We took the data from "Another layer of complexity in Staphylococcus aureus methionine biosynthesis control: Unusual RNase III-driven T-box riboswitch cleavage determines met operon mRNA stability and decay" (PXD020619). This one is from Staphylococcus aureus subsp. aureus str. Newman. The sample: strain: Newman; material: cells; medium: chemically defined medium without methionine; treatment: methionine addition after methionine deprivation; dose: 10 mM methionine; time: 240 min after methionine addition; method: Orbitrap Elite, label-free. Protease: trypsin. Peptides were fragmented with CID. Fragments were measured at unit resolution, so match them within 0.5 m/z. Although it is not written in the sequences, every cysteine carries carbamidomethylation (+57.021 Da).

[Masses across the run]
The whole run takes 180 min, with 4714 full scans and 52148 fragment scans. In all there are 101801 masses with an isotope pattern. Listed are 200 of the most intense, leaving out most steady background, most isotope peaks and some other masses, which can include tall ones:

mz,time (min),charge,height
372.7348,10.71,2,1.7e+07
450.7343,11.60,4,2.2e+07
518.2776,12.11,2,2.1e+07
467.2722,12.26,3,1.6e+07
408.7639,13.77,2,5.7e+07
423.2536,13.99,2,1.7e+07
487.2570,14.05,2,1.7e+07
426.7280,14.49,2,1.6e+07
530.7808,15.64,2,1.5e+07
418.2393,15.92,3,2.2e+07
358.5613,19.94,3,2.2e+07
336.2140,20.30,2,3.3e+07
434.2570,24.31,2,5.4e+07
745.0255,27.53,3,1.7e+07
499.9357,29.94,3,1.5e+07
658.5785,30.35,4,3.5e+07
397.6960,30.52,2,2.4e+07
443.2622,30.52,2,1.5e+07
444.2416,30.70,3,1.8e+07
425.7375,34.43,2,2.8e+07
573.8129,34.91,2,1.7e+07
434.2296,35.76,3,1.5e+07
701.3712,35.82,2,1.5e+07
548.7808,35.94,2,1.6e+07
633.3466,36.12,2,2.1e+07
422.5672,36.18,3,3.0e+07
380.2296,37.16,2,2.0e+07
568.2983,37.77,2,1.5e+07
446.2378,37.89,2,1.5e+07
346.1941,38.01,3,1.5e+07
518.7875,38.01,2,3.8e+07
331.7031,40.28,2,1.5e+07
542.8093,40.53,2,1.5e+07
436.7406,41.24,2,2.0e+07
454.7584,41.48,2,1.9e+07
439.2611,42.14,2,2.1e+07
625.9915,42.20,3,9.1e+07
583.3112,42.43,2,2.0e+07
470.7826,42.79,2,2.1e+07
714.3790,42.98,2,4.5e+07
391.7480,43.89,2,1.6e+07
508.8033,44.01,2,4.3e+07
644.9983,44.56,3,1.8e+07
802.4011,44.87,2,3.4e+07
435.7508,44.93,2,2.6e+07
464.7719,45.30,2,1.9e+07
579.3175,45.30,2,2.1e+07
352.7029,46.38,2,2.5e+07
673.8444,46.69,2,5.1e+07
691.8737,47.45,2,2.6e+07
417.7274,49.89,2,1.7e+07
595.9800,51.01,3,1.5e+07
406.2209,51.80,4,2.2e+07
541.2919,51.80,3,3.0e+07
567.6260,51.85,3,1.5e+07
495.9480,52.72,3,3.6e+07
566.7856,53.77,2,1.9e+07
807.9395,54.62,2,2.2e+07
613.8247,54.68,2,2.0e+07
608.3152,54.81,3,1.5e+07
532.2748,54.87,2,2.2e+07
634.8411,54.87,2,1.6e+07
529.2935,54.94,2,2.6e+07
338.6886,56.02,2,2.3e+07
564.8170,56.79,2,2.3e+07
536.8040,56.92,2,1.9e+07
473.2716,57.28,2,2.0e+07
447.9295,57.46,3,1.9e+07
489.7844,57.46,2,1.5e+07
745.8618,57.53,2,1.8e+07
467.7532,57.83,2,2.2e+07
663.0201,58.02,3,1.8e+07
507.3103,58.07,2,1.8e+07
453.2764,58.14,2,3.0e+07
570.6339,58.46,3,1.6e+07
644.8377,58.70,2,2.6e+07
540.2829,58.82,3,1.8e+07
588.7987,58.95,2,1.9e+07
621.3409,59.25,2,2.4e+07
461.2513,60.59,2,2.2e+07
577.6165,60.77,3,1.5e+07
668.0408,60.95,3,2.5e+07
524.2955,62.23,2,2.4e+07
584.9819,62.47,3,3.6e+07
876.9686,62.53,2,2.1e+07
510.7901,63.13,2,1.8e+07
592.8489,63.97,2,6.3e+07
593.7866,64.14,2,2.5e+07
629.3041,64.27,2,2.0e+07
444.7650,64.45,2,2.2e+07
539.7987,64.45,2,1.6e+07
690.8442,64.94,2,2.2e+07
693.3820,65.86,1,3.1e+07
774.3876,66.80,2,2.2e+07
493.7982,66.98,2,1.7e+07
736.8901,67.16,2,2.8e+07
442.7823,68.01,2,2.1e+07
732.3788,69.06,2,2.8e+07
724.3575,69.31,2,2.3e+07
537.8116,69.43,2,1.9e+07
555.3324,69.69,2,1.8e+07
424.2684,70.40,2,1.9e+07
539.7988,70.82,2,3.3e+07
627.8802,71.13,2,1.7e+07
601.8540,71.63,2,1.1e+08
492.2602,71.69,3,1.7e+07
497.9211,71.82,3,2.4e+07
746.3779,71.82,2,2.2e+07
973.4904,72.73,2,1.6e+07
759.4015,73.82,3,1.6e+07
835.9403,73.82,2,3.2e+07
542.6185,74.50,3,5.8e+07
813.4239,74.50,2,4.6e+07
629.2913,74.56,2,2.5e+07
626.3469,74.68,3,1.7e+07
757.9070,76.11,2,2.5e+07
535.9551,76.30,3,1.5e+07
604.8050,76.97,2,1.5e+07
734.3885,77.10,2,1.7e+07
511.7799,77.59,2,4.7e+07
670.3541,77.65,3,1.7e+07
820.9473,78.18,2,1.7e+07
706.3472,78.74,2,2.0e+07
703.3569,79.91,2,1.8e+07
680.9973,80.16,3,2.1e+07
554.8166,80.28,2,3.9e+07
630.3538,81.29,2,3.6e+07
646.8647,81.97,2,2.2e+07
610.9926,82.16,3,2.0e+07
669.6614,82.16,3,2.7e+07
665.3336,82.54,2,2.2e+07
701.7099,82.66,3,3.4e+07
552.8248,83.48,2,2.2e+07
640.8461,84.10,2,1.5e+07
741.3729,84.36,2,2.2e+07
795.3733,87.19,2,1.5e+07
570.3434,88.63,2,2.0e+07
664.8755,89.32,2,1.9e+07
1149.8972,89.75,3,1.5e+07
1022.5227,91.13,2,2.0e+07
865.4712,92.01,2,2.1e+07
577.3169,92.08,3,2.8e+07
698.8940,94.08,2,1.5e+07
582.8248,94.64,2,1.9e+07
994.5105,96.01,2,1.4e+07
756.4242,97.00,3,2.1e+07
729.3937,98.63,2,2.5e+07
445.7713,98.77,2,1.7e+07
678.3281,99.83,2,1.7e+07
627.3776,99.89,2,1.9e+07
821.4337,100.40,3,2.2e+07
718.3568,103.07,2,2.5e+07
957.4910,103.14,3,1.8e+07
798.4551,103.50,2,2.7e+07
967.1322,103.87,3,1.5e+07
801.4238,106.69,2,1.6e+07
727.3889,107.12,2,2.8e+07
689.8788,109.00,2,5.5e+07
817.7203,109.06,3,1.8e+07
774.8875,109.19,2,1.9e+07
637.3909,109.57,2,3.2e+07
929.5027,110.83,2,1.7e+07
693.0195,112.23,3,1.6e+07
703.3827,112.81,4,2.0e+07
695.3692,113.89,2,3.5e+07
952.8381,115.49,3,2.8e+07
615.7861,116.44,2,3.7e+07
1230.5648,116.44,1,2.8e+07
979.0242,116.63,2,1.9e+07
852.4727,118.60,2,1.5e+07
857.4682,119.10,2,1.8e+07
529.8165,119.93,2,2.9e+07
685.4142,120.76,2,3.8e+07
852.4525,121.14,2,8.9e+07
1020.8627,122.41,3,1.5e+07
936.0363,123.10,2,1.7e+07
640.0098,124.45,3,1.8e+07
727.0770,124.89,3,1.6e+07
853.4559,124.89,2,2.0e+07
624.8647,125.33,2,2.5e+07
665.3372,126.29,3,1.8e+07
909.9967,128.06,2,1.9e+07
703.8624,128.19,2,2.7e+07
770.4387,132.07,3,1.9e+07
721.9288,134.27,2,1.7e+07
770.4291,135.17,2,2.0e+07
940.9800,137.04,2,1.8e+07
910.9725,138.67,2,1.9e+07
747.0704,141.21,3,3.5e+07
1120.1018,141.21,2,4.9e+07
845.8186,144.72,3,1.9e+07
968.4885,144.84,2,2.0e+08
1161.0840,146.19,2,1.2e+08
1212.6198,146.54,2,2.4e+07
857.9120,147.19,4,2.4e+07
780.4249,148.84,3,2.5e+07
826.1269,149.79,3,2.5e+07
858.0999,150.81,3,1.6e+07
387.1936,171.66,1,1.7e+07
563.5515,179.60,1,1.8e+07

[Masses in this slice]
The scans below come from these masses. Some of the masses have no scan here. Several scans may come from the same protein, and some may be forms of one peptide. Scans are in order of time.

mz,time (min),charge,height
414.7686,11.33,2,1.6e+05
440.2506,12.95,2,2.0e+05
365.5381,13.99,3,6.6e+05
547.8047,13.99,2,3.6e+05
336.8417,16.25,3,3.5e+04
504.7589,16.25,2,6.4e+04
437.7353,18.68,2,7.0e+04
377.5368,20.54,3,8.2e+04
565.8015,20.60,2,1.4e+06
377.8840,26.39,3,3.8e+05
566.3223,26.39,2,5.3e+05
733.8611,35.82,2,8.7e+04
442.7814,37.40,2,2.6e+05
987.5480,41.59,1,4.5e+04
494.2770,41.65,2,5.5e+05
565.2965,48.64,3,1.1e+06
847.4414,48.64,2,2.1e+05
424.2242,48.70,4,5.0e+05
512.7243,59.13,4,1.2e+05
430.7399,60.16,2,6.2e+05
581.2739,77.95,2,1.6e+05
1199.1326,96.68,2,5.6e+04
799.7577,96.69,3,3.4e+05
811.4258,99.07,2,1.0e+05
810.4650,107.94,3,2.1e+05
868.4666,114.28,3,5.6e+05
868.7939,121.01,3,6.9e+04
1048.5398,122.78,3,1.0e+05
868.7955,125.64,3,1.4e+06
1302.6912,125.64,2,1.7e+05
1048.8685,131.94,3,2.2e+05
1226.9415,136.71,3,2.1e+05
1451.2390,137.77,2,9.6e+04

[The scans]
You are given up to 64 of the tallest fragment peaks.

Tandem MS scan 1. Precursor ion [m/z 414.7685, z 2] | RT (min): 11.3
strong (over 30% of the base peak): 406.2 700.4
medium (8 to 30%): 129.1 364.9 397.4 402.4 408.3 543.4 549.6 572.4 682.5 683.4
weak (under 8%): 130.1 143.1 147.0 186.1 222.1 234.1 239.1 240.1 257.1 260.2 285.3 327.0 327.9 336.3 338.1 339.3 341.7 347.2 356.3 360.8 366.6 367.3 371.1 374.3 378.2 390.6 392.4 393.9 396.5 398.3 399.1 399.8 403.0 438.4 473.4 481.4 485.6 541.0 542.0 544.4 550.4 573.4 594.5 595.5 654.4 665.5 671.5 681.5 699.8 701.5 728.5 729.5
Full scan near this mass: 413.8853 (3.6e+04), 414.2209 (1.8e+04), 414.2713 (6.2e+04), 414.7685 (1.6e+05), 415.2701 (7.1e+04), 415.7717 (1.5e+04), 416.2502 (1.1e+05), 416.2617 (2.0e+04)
Assignment: KQVVNLK
Conf.: very likely, 95%
Lower-ranked matches: nothing close
Peak assignments: 129.1 = y1-H2O, 147.0 = y1, 239.1 = b2-H2O, 240.1 = b2-NH3, 374.3 = y3, 406.2 = precursor-H2O^2+, 473.4 = y4, 572.4 = y5, 573.4 = y5 isotope, 665.5 = b6-NH3, 682.5 = b6, 700.4 = y6, 701.5 = y6 isotope

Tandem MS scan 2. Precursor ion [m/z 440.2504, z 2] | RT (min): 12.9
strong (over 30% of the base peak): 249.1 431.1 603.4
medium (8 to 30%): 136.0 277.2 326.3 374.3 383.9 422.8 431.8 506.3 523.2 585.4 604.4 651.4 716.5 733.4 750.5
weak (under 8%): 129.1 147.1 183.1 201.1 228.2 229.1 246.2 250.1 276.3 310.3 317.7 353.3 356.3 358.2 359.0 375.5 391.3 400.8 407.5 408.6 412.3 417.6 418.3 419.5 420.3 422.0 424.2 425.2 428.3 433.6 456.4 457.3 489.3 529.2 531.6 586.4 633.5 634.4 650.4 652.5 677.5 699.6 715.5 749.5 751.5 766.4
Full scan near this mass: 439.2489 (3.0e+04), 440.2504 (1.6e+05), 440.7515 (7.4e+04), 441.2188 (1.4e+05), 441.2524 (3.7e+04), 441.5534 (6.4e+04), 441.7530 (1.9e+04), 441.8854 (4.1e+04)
Assignment: YLNDKVK
Conf.: near certain, 99%
Lower-ranked matches: nothing close
Peak assignments: 129.1 = y1-H2O, 147.1 = y1, 228.2 = y2-H2O, 246.2 = y2, 249.1 = a2, 277.2 = b2, 356.3 = y3-H2O, 374.3 = y3, 391.3 = b3, 431.1 = precursor-H2O^2+, 506.3 = b4, 585.4 = y5-H2O, 603.4 = y5, 604.4 = y5 isotope, 634.4 = b5, 715.5 = b6-H2O, 716.5 = y6, 733.4 = b6

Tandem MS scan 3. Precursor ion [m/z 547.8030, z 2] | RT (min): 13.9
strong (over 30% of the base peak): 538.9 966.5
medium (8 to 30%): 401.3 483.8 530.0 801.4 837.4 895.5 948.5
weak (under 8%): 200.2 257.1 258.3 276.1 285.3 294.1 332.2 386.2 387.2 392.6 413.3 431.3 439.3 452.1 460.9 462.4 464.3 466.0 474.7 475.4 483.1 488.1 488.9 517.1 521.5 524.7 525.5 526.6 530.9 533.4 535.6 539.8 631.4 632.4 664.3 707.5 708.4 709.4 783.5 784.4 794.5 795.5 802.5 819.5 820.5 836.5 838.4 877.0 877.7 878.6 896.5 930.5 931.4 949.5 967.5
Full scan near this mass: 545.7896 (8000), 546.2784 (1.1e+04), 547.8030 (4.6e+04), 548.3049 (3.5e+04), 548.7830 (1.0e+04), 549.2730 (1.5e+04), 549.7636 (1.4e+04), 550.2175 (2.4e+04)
Assignment: KATYTVHFK
Conf.: near certain, 99%
Lower-ranked matches: nothing close
Peak assignments: 200.2 = b2, 276.1 = y2-H2O, 294.1 = y2, 401.3 = b7^2+, 431.3 = y3, 483.8 = y8^2+, 538.9 = precursor-H2O^2+, 631.4 = y5, 632.4 = y5 isotope, 664.3 = b6, 783.5 = b7-H2O, 794.5 = y6, 795.5 = y6 isotope, 801.4 = b7, 802.5 = b7 isotope, 895.5 = y7, 896.5 = y7 isotope, 948.5 = b8, 966.5 = y8, 967.5 = y8 isotope

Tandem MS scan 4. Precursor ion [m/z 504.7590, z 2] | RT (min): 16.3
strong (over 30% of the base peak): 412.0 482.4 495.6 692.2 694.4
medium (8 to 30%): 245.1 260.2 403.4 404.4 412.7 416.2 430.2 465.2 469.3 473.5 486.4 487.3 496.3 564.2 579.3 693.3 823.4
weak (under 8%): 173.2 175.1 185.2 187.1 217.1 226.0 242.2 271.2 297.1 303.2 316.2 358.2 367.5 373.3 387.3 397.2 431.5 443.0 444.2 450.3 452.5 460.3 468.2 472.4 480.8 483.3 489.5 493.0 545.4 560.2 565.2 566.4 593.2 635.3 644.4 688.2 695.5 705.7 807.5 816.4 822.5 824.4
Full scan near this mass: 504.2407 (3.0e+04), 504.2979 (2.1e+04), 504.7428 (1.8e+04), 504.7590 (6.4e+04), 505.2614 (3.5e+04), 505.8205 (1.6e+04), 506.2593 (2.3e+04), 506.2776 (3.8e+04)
Assignment: ADKDYLQR
Conf.: near certain, 99%
Lower-ranked matches: nothing close
Peak assignments: 175.1 = y1, 187.1 = b2, 297.1 = b3-H2O, 303.2 = y2, 412.0 = y6^2+, 416.2 = y3, 430.2 = b4, 469.3 = y7^2+, 495.6 = precursor-H2O^2+, 579.3 = y4, 593.2 = b5, 688.2 = b6-H2O, 694.4 = y5, 695.5 = y5 isotope, 816.4 = b7-H2O, 822.5 = y6

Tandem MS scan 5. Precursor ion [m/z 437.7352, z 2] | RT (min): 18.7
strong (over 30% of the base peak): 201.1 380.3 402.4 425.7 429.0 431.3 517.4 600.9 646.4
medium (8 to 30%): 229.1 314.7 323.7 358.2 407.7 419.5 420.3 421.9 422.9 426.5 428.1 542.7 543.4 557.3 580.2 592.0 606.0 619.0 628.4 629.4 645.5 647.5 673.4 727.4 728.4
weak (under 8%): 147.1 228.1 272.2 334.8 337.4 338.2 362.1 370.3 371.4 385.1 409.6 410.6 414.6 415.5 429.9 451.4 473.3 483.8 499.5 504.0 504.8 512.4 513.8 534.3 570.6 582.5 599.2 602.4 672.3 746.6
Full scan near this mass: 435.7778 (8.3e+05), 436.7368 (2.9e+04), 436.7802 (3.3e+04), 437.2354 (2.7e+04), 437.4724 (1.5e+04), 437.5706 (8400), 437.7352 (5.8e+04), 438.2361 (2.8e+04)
Assignment: DLEDRVK
Conf.: very likely, 85%
Lower-ranked matches: nothing close
Peak assignments: 147.1 = y1, 201.1 = a2, 229.1 = b2, 323.7 = y5^2+, 358.2 = b3, 380.3 = y6^2+, 402.4 = y3, 429.0 = precursor-H2O^2+, 473.3 = b4, 517.4 = y4, 628.4 = y5-H2O, 646.4 = y5, 647.5 = y5 isotope, 728.4 = b6

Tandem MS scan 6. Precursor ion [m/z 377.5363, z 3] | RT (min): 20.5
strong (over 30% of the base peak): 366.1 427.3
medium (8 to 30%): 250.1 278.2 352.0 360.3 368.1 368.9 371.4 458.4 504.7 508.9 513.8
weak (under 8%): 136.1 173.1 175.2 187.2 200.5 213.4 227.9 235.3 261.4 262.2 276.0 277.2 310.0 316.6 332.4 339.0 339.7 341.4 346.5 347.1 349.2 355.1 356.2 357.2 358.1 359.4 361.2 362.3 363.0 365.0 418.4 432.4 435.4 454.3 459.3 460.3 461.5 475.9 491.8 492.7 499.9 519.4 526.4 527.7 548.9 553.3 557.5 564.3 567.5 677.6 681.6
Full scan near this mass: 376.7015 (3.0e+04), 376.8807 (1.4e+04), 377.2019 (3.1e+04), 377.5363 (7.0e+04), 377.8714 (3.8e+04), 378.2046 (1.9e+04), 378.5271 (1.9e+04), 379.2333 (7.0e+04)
Assignment: NYTANLVHAK
Conf.: near certain, 99%
Lower-ranked matches: nothing close
Peak assignments: 136.1 = immonium Y, 250.1 = a2, 278.2 = b2, 355.1 = y3, 427.3 = y8^2+, 454.3 = y4, 508.9 = y9^2+, 564.3 = b5, 567.5 = y5

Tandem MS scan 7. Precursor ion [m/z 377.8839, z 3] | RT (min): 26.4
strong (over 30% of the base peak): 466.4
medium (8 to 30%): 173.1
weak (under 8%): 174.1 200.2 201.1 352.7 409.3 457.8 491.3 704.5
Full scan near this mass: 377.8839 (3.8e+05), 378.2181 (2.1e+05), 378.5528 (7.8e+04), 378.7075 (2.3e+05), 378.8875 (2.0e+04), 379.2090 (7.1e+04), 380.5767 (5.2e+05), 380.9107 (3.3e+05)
Assignment: SININVDTKK
Conf.: very likely, 90%
Lower-ranked matches: nothing close
Peak assignments: 173.1 = a2, 201.1 = b2, 409.3 = y7^2+, 466.4 = y8^2+, 491.3 = y4, 704.5 = y6

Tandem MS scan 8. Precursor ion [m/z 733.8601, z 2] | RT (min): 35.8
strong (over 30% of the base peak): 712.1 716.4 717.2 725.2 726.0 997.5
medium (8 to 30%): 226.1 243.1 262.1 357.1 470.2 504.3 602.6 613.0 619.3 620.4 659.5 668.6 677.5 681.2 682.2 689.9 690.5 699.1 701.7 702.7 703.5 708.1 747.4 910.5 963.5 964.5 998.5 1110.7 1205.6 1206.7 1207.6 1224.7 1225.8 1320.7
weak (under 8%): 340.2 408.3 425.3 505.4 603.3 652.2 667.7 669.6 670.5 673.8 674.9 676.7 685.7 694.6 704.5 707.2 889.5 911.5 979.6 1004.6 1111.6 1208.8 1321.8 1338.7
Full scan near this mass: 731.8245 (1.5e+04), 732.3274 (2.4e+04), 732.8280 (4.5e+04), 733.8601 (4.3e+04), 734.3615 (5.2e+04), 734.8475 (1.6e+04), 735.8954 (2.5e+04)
Assignment: NQNISYKDLEDK
Conf.: near certain, 99%
Lower-ranked matches: nothing close
Peak assignments: 226.1 = b2-NH3, 243.1 = b2, 262.1 = y2, 340.2 = b3-NH3, 357.1 = b3, 470.2 = b4, 504.3 = y4, 505.4 = y4 isotope, 603.3 = b10^2+, 613.0 = y10^2+, 619.3 = y5, 725.2 = precursor-H2O^2+, 747.4 = y6, 910.5 = y7, 911.5 = y7 isotope, 963.5 = b8, 964.5 = b8 isotope, 979.6 = y8-H2O, 997.5 = y8, 998.5 = y8 isotope, 1110.7 = y9, 1111.6 = y9 isotope, 1205.6 = b10, 1224.7 = y10, 1225.8 = y10 isotope, 1320.7 = b11, 1321.8 = b11 isotope

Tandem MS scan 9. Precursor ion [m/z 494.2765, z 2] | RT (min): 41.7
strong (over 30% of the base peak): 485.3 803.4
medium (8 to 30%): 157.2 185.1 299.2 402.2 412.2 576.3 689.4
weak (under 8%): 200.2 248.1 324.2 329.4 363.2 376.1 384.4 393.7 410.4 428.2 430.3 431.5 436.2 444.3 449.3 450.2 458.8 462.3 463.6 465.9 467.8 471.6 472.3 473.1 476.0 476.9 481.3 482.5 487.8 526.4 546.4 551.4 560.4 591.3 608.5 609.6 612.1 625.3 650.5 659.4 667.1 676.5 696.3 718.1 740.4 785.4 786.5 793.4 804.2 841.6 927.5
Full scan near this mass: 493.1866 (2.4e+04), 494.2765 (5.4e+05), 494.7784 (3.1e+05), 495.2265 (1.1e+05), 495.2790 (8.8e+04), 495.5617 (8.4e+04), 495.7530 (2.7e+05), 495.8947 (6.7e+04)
Assignment: AININVDTK
Conf.: near certain, 99%
Lower-ranked matches: nothing close
Peak assignments: 157.2 = a2, 185.1 = b2, 248.1 = y2, 299.2 = b3, 363.2 = y3, 402.2 = y7^2+, 412.2 = b4, 458.8 = y8^2+, 462.3 = y4, 485.3 = precursor-H2O^2+, 526.4 = b5, 576.3 = y5, 625.3 = b6, 689.4 = y6, 740.4 = b7, 785.4 = y7-H2O, 786.5 = y7-NH3, 803.4 = y7, 841.6 = b8

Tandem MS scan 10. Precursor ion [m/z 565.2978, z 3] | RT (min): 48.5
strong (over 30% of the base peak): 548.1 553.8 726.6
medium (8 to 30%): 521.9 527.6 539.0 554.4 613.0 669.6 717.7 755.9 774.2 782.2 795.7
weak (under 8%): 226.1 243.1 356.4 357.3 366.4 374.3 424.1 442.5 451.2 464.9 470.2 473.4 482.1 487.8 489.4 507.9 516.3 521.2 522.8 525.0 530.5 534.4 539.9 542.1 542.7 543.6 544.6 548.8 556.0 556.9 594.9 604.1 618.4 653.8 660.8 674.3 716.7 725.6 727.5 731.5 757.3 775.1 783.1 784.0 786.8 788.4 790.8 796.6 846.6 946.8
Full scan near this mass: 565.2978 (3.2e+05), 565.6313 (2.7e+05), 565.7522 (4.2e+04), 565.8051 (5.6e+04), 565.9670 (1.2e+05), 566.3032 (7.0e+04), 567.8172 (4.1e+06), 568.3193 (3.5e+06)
Relative to scan 8, the neutral mass is about 227.17 Da heavier. The peaks in common include that scan's b2 and b4. Shifted by that mass, divided by the ion's charge: scan 8's y2 to 489.4 (y4 here), y4 to 731.5 (y6 here), y10^2+ to 726.6 (y12^2+ here).
Assignment: NQNISYKDLEDKVK
Conf.: near certain, 99%
Lower-ranked matches: nothing close
Peak assignments: 243.1 = b2, 374.3 = y3, 470.2 = b4, 487.8 = y8^2+, 489.4 = y4, 527.6 = y13^3+, 539.0 = b9^2+, 613.0 = y10^2+, 618.4 = y5, 669.6 = y11^2+, 717.7 = y12-H2O^2+, 726.6 = y12^2+, 731.5 = y6, 774.2 = b13^2+

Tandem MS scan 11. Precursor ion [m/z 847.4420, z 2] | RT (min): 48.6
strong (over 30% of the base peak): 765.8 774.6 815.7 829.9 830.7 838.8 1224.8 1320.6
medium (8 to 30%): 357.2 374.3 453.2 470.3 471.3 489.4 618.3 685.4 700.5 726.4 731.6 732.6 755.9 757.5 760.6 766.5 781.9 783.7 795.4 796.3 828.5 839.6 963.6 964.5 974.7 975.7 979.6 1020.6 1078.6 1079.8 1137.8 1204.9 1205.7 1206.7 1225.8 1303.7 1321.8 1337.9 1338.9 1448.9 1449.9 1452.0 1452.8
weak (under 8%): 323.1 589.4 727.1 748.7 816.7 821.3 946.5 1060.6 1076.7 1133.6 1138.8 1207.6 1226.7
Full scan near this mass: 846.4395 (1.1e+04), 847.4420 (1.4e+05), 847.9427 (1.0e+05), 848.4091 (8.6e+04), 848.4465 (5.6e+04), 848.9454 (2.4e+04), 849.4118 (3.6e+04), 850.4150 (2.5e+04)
The same neutral mass as scan 10, at another charge and at about the same time. Shared peaks include scan 10's b4, b13^2+, y3, y4, y6 and y12^2+.
Assignment: NQNISYKDLEDKVK
Conf.: near certain, 99%
Lower-ranked matches: nothing close
Peak assignments: 357.2 = b3, 374.3 = y3, 470.3 = b4, 489.4 = y4, 726.4 = y12^2+, 731.6 = y6, 774.6 = b13^2+, 828.5 = y7-H2O, 838.8 = precursor-H2O^2+, 946.5 = b8-NH3, 963.6 = b8, 964.5 = b8 isotope, 974.7 = y8, 975.7 = y8 isotope, 1076.7 = b9, 1137.8 = y9, 1138.8 = y9 isotope, 1205.7 = b10, 1206.7 = b10 isotope, 1224.8 = y10, 1225.8 = y10 isotope, 1303.7 = b11-NH3, 1320.6 = b11, 1321.8 = b11 isotope, 1337.9 = y11, 1448.9 = b12, 1452.0 = y12, 1452.8 = y12 isotope

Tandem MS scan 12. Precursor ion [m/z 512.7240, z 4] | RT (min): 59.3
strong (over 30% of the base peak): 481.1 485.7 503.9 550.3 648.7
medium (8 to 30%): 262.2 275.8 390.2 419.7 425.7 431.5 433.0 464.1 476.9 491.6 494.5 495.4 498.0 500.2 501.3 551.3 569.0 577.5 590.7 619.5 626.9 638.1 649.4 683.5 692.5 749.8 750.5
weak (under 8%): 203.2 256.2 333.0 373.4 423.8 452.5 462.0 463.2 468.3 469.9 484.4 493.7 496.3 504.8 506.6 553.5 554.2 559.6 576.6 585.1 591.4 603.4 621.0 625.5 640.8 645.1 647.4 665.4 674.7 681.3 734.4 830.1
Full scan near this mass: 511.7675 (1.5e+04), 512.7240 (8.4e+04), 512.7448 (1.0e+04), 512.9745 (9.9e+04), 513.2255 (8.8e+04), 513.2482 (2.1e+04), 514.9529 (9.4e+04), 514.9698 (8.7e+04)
Assignment: HFEPVIHEFCSDCQSR
Conf.: near certain, 99%
Lower-ranked matches: nothing close
Peak assignments: 262.2 = y2, 275.8 = y4^2+, 390.2 = y3, 495.4 = b8^2+, 550.3 = y4, 551.3 = y4 isotope, 569.0 = b9^2+, 647.4 = y5-H2O, 648.7 = b10^2+, 665.4 = y5, 683.5 = b11-H2O^2+, 692.5 = b11^2+, 734.4 = y6-H2O, 749.8 = b12^2+

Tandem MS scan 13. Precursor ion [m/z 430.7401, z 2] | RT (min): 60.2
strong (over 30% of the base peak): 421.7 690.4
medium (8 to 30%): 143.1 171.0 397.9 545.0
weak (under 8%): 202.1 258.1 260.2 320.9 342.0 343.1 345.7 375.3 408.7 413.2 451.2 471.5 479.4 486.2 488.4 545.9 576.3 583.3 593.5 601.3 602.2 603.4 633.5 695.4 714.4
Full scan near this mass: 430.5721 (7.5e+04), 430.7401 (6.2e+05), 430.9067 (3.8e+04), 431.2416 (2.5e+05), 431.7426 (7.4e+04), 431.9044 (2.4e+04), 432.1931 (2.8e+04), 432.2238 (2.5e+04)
Assignment: GISDLDLK
Conf.: near certain, 99%
Lower-ranked matches: nothing close
Peak assignments: 143.1 = a2, 171.0 = b2, 258.1 = b3, 260.2 = y2, 345.7 = y6^2+, 375.3 = y3, 421.7 = precursor-H2O^2+, 486.2 = b5, 488.4 = y4, 583.3 = b6-H2O, 601.3 = b6, 602.2 = b6 isotope, 603.4 = y5, 690.4 = y6, 714.4 = b7

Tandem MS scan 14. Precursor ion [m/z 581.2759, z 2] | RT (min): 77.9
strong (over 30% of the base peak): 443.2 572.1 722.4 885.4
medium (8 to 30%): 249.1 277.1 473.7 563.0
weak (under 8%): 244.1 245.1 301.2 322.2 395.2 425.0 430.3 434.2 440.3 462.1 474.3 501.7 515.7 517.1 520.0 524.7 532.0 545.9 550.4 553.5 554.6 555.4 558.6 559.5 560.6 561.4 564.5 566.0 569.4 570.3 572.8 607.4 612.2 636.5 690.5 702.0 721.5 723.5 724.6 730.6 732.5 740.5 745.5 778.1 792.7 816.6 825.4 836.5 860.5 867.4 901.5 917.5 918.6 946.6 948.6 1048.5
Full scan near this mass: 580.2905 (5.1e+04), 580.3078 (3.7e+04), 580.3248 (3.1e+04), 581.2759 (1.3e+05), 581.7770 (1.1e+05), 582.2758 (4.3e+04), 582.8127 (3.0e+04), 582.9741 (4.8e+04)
Assignment: LYYN(+0.98)GPMFR
Conf.: near certain, 99%
Lower-ranked matches: nothing close
Peak assignments: 249.1 = a2, 277.1 = b2, 322.2 = y2, 440.3 = b3, 443.2 = y7^2+, 550.4 = y4, 555.4 = b4, 572.1 = precursor-H2O^2+, 607.4 = y5, 612.2 = b5, 722.4 = y6, 723.5 = y6 isotope, 867.4 = y7-H2O, 885.4 = y7, 1048.5 = y8

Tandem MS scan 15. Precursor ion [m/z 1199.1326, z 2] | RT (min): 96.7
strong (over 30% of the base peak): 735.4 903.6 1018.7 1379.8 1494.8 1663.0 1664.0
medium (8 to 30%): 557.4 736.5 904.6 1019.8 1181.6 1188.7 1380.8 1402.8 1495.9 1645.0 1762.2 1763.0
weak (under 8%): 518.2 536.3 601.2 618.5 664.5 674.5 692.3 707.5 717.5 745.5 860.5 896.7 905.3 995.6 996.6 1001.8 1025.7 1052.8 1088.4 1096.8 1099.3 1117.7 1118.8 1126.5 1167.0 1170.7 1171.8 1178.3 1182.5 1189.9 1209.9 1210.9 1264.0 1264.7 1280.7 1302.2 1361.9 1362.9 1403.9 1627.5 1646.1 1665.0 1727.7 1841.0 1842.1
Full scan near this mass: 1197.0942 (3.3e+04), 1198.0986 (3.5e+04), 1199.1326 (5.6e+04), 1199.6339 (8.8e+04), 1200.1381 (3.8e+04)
Assignment: AKADSYVPYTIAVN(+0.98)GTSTPILSK
Conf.: near certain, 99%
Lower-ranked matches: nothing close
Peak assignments: 557.4 = y5, 707.5 = a7, 717.5 = b7-H2O, 735.4 = b7, 736.5 = b7 isotope, 745.5 = y7, 903.6 = y9, 904.6 = y9 isotope, 995.6 = b9, 1018.7 = y10, 1019.8 = y10 isotope, 1117.7 = y11, 1118.8 = y11 isotope, 1170.7 = y12-H2O, 1171.8 = y12-H2O isotope, 1188.7 = y12, 1189.9 = y12 isotope, 1280.7 = b12, 1361.9 = b13-H2O, 1379.8 = b13, 1380.8 = b13 isotope, 1402.8 = y14, 1403.9 = y14 isotope, 1494.8 = b14, 1495.9 = b14 isotope, 1645.0 = y16-H2O, 1646.1 = y16-H2O isotope, 1663.0 = y16, 1664.0 = y16 isotope, 1762.2 = y17, 1763.0 = y17 isotope, 1841.0 = b18, 1842.1 = b18 isotope

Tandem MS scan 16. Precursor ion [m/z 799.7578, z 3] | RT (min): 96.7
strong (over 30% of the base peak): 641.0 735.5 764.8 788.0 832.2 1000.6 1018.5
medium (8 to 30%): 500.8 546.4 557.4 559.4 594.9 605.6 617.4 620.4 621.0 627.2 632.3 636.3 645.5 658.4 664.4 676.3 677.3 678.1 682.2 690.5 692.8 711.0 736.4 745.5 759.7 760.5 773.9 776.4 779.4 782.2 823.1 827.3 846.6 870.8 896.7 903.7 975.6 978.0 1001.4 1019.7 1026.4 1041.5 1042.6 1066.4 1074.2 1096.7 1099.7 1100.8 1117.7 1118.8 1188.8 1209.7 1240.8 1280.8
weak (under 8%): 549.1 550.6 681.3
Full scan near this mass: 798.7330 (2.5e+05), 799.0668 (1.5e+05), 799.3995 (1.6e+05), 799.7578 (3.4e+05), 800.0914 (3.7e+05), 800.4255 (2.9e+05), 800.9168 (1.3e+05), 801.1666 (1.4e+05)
Same neutral mass as scan 15, at another charge and at about the same time. Shared peaks include scan 15's b7, b12, y5, y7, y9, y10, y11 and y12.
Assignment: AKADSYVPYTIAVN(+0.98)GTSTPILSK
Conf.: near certain, 99%
Lower-ranked matches: nothing close
Peak assignments: 549.1 = b10^2+, 550.6 = y11-H2O^2+, 557.4 = y5, 559.4 = y11^2+, 594.9 = y12^2+, 605.6 = b11^2+, 636.3 = b6, 641.0 = b12^2+, 658.4 = y6, 681.3 = b13-H2O^2+, 690.5 = b13^2+, 735.5 = b7, 736.4 = b7 isotope, 745.5 = y7, 776.4 = b15^2+ or y22^3+, 827.3 = b16^2+, 832.2 = y16^2+, 846.6 = y8, 903.7 = y9, 1018.5 = y10, 1019.7 = y10 isotope, 1026.4 = b20^2+, 1096.7 = b10, 1099.7 = y21^2+, 1117.7 = y11, 1118.8 = y11 isotope, 1188.8 = y12, 1209.7 = b11, 1280.8 = b12

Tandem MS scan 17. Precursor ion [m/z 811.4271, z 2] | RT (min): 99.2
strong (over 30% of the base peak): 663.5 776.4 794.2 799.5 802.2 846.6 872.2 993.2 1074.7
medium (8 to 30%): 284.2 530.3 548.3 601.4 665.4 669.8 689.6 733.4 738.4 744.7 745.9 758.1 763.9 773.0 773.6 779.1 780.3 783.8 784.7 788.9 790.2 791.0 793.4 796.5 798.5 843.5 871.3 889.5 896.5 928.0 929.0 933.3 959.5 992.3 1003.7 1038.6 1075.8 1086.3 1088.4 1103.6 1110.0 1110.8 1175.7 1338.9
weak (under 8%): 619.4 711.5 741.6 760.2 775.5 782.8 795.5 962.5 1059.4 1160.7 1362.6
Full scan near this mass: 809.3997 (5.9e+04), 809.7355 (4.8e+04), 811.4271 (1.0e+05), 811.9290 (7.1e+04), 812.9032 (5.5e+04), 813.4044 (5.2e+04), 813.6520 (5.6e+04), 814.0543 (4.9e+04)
Assignment: (+26.02)-SGIYTANLINSSDIK
Conf.: very likely, 85%
Lower-ranked matches: nothing close
Peak assignments: 284.2 = b3, 530.3 = b5-H2O, 548.3 = b5, 601.4 = b6-H2O, 619.4 = b6, 663.5 = y6, 733.4 = b7, 776.4 = y7, 802.2 = precursor-H2O^2+, 846.6 = b8, 889.5 = y8, 959.5 = b9, 1003.7 = y9, 1074.7 = y10, 1075.8 = y10 isotope, 1160.7 = b11, 1175.7 = y11, 1338.9 = y12, 1362.6 = b13

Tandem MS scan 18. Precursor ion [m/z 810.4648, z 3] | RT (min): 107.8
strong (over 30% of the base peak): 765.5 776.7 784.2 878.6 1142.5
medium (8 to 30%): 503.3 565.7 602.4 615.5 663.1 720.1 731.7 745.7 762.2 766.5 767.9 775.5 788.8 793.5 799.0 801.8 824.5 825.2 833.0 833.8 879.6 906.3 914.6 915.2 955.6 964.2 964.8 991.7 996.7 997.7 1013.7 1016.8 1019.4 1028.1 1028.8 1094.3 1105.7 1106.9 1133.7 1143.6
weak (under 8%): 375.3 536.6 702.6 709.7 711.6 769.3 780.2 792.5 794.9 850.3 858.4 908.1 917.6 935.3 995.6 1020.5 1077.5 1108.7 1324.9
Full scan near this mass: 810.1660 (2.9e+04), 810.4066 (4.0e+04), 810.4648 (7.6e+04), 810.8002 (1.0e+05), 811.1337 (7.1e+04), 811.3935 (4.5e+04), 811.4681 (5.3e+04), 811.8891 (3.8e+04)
Assignment: KVININSNISQLNLLYVQDIK
Conf.: near certain, 99%
Lower-ranked matches: nothing close
Peak assignments: 375.3 = y3, 503.3 = y4, 602.4 = y5, 663.1 = b12^2+, 720.1 = b13^2+, 765.5 = y6, 766.5 = y6 isotope, 776.7 = b14^2+, 833.0 = b15^2+, 878.6 = y7, 879.6 = y7 isotope, 914.6 = b16^2+, 964.2 = b17^2+, 991.7 = y8, 996.7 = b9, 1028.1 = b18^2+, 1105.7 = y9, 1106.9 = y9 isotope, 1142.5 = b20^2+, 1324.9 = b12

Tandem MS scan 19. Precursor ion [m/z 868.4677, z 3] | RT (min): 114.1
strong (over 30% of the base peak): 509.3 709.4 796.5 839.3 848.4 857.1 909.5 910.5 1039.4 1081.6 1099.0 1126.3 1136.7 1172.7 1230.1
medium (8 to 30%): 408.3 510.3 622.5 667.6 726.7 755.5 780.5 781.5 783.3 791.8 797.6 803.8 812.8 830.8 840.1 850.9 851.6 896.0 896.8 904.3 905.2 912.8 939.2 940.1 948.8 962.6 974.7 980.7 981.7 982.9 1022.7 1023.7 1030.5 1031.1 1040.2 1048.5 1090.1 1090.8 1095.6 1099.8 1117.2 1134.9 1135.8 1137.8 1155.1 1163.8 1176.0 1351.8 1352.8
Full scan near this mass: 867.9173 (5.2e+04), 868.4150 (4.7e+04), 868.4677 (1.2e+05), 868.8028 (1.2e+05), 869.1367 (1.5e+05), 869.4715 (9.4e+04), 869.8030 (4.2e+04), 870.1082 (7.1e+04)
Assignment: VHVPYAITVNGTSQNILSSLTFNK
Conf.: near certain, 99%
Lower-ranked matches: nothing close
Peak assignments: 408.3 = y3, 509.3 = y4, 510.3 = y4 isotope, 622.5 = y5, 709.4 = y6, 755.5 = y14^2+, 780.5 = b7, 791.8 = b15^2+, 796.5 = y7, 797.6 = y7 isotope, 848.4 = b16^2+, 909.5 = y8, 910.5 = y8 isotope, 912.8 = y17^2+, 939.2 = b18-H2O^2+, 962.6 = b9-H2O, 980.7 = b9, 1022.7 = y9, 1099.0 = b21^2+, 1134.9 = y21^2+, 1136.7 = y10, 1137.8 = y10 isotope, 1351.8 = y12, 1352.8 = y12 isotope

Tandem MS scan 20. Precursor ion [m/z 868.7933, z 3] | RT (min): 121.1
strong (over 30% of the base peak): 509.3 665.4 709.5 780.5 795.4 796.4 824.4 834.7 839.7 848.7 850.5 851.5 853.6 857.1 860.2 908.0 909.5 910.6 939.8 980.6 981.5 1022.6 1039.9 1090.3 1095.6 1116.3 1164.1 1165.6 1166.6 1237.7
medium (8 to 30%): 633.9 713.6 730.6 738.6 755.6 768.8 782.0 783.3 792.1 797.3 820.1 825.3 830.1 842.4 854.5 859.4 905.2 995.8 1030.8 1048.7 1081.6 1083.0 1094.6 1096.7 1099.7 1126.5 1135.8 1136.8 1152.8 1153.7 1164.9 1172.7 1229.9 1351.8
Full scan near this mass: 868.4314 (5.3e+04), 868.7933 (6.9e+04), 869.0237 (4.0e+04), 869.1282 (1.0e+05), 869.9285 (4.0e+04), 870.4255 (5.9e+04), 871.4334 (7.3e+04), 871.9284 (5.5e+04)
Against scan 19, the neutral mass is about 0.98 Da heavier. The peaks in common include that scan's y4, y6, y7, y8, y9, y10, y12 and y14^2+.
Assignment: VHVPYAITVN(+0.98)GTSQNILSSLTFNK
Conf.: very likely, 90%
Lower-ranked matches: nothing close
Peak assignments: 509.3 = y4, 709.5 = y6, 755.6 = y14^2+, 780.5 = b7, 792.1 = b15^2+, 796.4 = y7, 797.3 = y7 isotope, 848.7 = b16^2+, 905.2 = b17^2+, 909.5 = y8, 910.6 = y8 isotope, 980.6 = b9, 1022.6 = y9, 1048.7 = b20^2+, 1095.6 = b10, 1096.7 = b10 isotope, 1136.8 = y10, 1152.8 = b11, 1172.7 = b22^2+, 1229.9 = b23^2+, 1351.8 = y12

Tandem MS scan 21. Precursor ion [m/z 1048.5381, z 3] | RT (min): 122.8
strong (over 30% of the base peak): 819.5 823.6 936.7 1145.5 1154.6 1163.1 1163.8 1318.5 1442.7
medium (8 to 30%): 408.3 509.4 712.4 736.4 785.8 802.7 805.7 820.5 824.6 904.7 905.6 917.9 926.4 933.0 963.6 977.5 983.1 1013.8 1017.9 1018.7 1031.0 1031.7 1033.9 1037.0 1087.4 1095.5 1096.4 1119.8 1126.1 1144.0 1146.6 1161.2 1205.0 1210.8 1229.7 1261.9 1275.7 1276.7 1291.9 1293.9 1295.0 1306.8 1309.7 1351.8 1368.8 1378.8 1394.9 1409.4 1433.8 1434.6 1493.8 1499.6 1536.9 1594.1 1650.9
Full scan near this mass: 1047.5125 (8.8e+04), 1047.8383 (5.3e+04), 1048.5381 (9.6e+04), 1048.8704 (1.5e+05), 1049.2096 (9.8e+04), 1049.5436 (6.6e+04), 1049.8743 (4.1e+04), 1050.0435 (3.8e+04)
Assignment: DKANYQVPYTITVNGTSQNILSNLTFNK
Conf.: near certain, 99%
Lower-ranked matches: nothing close
Peak assignments: 408.3 = y3, 509.4 = y4, 736.4 = y6, 819.5 = b7, 820.5 = b7 isotope, 823.6 = y7, 824.6 = y7 isotope, 926.4 = y17^2+, 936.7 = y8, 1031.7 = y9-H2O, 1161.2 = b21^2+, 1163.1 = y21^2+, 1163.8 = y10, 1205.0 = b22^2+, 1261.9 = b23^2+, 1275.7 = b11-H2O, 1291.9 = y11, 1293.9 = b11, 1295.0 = b11 isotope, 1318.5 = b24^2+, 1368.8 = b25^2+, 1378.8 = y12, 1394.9 = b12, 1442.7 = b26^2+, 1493.8 = b13, 1499.6 = b27^2+, 1536.9 = y14, 1650.9 = y15

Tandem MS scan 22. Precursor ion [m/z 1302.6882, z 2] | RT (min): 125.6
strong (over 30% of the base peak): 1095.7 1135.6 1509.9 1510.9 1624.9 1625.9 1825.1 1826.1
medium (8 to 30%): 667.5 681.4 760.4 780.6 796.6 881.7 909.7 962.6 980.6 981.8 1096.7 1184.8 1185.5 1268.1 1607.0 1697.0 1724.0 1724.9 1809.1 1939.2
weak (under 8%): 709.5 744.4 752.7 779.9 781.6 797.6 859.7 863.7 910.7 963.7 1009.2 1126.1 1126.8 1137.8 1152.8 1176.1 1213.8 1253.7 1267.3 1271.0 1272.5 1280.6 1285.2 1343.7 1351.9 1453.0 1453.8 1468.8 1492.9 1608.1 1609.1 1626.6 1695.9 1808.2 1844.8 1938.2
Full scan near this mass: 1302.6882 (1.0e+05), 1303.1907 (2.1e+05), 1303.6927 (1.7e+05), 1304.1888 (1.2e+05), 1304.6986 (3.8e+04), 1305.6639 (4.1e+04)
The same neutral mass as scan 20, at another charge, but 5 min later. Shared peaks include that scan's b7, b9, b10, b11, y6, y7, y8 and y12.
Assignment: VHVPYAITVN(+0.98)GTSQNILSSLTFNK
Conf.: near certain, 99%
Lower-ranked matches: nothing close
Peak assignments: 667.5 = b6, 709.5 = y6, 780.6 = b7, 781.6 = b7 isotope, 796.6 = y7, 797.6 = y7 isotope, 863.7 = b8-H2O, 881.7 = b8, 909.7 = y8, 910.7 = y8 isotope, 962.6 = b9-H2O, 963.7 = b9-H2O isotope, 980.6 = b9, 981.8 = b9 isotope, 1095.7 = b10, 1096.7 = b10 isotope, 1135.6 = y21^2+ or b11-NH3, 1152.8 = b11, 1184.8 = y22^2+, 1253.7 = b12, 1351.9 = y12, 1453.0 = y13, 1453.8 = y13 isotope, 1468.8 = b14, 1492.9 = y14-NH3, 1509.9 = y14, 1510.9 = y14 isotope, 1624.9 = y15, 1625.9 = y15 isotope, 1695.9 = b16, 1697.0 = b16 isotope, 1724.0 = y16, 1809.1 = b17, 1825.1 = y17, 1826.1 = y17 isotope, 1938.2 = y18, 1939.2 = y18 isotope

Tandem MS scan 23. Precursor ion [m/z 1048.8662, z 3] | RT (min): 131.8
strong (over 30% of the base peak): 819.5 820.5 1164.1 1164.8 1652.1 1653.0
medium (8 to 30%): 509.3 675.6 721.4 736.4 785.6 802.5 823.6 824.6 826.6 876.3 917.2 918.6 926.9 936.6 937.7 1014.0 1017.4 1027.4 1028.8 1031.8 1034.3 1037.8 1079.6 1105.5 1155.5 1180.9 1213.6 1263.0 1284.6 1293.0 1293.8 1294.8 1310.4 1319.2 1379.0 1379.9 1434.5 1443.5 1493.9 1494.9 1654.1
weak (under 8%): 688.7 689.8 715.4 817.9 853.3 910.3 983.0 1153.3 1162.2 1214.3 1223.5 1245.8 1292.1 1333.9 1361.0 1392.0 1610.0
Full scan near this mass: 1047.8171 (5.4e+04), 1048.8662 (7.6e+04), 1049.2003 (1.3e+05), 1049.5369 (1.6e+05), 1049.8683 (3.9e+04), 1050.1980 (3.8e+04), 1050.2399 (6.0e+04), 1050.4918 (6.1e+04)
Compared with scan 21, the neutral mass is about 0.98 Da heavier. Shared peaks include scan 21's b7, b11, b13, y4, y6, y7, y8 and y12.
Assignment: DKANYQVPYTITVN(+0.98)GTSQNILSNLTFNK
Conf.: likely, 75%
Lower-ranked matches: DKANYQVPYTITVNGTSQN(+0.98)ILSNLTFNK (long shot, 15%)
The peaks do not settle the modification site.
Peak assignments under the best match: 509.3 = y4, 736.4 = y6, 802.5 = b7-NH3, 819.5 = b7, 820.5 = b7 isotope, 823.6 = y7, 826.6 = y15^2+, 876.3 = y16^2+, 918.6 = y8-H2O or b17-H2O^2+, 936.6 = y8, 937.7 = y8 isotope, 1079.6 = b9, 1105.5 = b20^2+, 1213.6 = y22^2+, 1293.8 = b11, 1379.0 = y12, 1493.9 = b13, 1652.1 = y15, 1653.0 = y15 isotope

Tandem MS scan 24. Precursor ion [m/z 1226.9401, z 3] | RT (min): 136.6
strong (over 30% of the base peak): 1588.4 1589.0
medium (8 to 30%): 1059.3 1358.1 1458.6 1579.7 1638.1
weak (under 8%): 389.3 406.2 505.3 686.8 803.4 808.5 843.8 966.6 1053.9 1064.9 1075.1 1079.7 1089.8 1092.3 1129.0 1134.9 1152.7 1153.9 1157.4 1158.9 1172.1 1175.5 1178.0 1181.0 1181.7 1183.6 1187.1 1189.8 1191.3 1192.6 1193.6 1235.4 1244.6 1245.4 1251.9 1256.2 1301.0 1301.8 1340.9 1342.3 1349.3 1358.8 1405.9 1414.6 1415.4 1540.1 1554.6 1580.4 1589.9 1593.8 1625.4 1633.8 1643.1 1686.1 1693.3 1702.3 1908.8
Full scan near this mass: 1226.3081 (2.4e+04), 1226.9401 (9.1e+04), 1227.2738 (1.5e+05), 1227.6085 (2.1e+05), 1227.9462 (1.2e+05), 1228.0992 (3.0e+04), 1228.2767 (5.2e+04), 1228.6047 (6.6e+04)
Assignment: NYQVPYSINLNGTSTNILSNLSFSN(+0.98)KPWTNYK
Conf.: toss-up, 45%
Lower-ranked matches: NYQVPYSINLNGTSTNILSN(+0.98)LSFSNKPWTNYK (long shot, 10%); NYQVPYSINLNGTSTN(+0.98)ILSNLSFSNKPWTNYK (long shot, 10%); NYQVPYSINLNGTSTNILSNLSFSNKPWTN(+0.98)YK (long shot, 10%)
The peaks do not settle the modification site.
Peak assignments under the best match: 406.2 = b3, 505.3 = b4, 686.8 = y11^2+, 808.5 = y6, 1059.3 = y28^3+, 1092.3 = y29^3+, 1134.9 = y30^3+, 1158.9 = y20^2+, 1175.5 = b10-NH3, 1187.1 = y21^2+, 1244.6 = y22^2+, 1301.0 = y23^2+, 1358.1 = y24^2+, 1414.6 = y25^2+, 1579.7 = y28-NH3^2+

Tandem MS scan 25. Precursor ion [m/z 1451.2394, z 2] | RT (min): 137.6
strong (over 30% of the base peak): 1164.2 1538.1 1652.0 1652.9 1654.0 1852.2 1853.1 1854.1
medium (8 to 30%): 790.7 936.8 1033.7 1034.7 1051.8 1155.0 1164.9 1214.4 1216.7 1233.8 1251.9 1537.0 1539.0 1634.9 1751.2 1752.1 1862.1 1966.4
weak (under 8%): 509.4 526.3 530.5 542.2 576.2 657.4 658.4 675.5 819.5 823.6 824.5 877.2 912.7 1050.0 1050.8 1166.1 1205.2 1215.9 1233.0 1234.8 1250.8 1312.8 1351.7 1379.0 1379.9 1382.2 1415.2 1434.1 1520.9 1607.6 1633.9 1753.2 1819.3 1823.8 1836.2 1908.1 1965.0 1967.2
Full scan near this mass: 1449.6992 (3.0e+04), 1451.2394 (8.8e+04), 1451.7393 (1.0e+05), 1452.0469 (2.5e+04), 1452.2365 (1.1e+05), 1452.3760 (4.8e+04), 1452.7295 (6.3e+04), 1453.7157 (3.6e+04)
Relative to scan 21, the neutral mass is about 242.13 Da lighter. The peaks in common include that scan's y4, y7 and y8. Shifted by that mass: scan 21's y11 to 1050.0 (y9 here).
Assignment: ANYQVPYTITVNGTSQN(+0.98)ILSNLTFNK
Conf.: likely, 80%
Lower-ranked matches: ANYQVPYTITVN(+0.98)GTSQNILSNLTFNK (long shot, 15%)
The peaks do not settle the modification site.
Peak assignments under the best match: 509.4 = y4, 819.5 = b7-NH3, 823.6 = y7, 936.8 = y8, 1033.7 = b9-NH3, 1050.0 = y9, 1155.0 = y21-H2O^2+, 1164.9 = y10, 1233.0 = b11-H2O, 1233.8 = b11-NH3, 1234.8 = b11-NH3 isotope, 1250.8 = b11, 1379.9 = y12, 1520.9 = y14-NH3, 1538.1 = y14, 1539.0 = y14 isotope, 1633.9 = y15-H2O, 1634.9 = y15-NH3, 1652.0 = y15, 1751.2 = y16, 1752.1 = y16 isotope, 1836.2 = b17-NH3, 1852.2 = y17, 1853.1 = b17, 1854.1 = b17 isotope, 1966.4 = b18, 1967.2 = b18 isotope

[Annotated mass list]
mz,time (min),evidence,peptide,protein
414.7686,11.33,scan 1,KQVVNLK,NWMN_1872 (or a close relative)
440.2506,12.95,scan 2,YLNDKVK,NWMN_1872 (or a close relative)
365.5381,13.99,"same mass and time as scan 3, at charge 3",KATYTVHFK,NWMN_1872 (or a close relative)
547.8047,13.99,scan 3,KATYTVHFK,NWMN_1872 (or a close relative)
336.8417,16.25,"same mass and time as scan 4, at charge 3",ADKDYLQR,hisS
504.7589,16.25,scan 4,ADKDYLQR,hisS
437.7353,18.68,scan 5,DLEDRVK,NWMN_1872
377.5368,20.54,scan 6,NYTANLVHAK,NWMN_1872 (or a close relative)
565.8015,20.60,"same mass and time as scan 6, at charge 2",NYTANLVHAK,NWMN_1872 (or a close relative)
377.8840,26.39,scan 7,SININVDTKK,NWMN_1872 (or a close relative)
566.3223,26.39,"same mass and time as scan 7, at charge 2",SININVDTKK,NWMN_1872 (or a close relative)
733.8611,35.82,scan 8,NQNISYKDLEDK,NWMN_1872
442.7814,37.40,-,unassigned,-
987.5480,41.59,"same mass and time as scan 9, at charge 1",AININVDTK,NWMN_1872
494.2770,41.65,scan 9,AININVDTK,NWMN_1872
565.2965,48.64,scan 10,NQNISYKDLEDKVK,NWMN_1872
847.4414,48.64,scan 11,NQNISYKDLEDKVK,NWMN_1872
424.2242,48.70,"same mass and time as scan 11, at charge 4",NQNISYKDLEDKVK,NWMN_1872
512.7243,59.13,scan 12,HFEPVIHEFCSDCQSR,hisS
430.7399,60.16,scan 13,GISDLDLK,NWMN_1872 (or a close relative)
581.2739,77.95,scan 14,LYYN(+0.98)GPMFR,hisS
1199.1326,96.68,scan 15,AKADSYVPYTIAVN(+0.98)GTSTPILSK,NWMN_1872
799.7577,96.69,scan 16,AKADSYVPYTIAVN(+0.98)GTSTPILSK,NWMN_1872
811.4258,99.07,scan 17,(+26.02)-SGIYTANLINSSDIK,NWMN_1872 (or a close relative)
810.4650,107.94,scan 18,KVININSNISQLNLLYVQDIK,NWMN_1872
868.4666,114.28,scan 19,VHVPYAITVNGTSQNILSSLTFNK,NWMN_1872
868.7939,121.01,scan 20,VHVPYAITVN(+0.98)GTSQNILSSLTFNK,NWMN_1872
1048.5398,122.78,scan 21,DKANYQVPYTITVNGTSQNILSNLTFNK,NWMN_1872
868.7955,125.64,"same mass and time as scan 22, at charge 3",VHVPYAITVN(+0.98)GTSQNILSSLTFNK,NWMN_1872
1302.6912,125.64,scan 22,VHVPYAITVN(+0.98)GTSQNILSSLTFNK,NWMN_1872
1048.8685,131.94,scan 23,DKANYQVPYTITVN(+0.98)GTSQNILSNLTFNK (site uncertain),NWMN_1872
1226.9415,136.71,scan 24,NYQVPYSINLNGTSTNILSNLSFSN(+0.98)KPWTNYK (only a guess),"NWMN_1872 (or a close relative), if the peptide is right"
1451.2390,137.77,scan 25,ANYQVPYTITVNGTSQN(+0.98)ILSNLTFNK (site uncertain),NWMN_1872

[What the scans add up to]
- Scans 1, 2, 3, 5, 6, 7, 8, 9, 10, 11, 13, 15, 16, 17, 18, 19, 20, 21, 22, 23 and 25: 16 peptides of 65 kDa membrane protein (NWMN_1872, A6QIG2). These scans cover residues 49-72, 80-86, 139-147, 156-197, 235-259, 346-355, 430-438, 443-463, 475-497, 510-516, 524-531 and 547-553 of its 584 residues. 7 of the peptides could also come from a close relative. Scan 24 may belong here too.
- Scans 4, 12 and 14: 3 peptides of Histidine--tRNA ligase (hisS, A6QHH3). These scans cover residues 104-112, 182-197 and 359-366 of its 420 residues.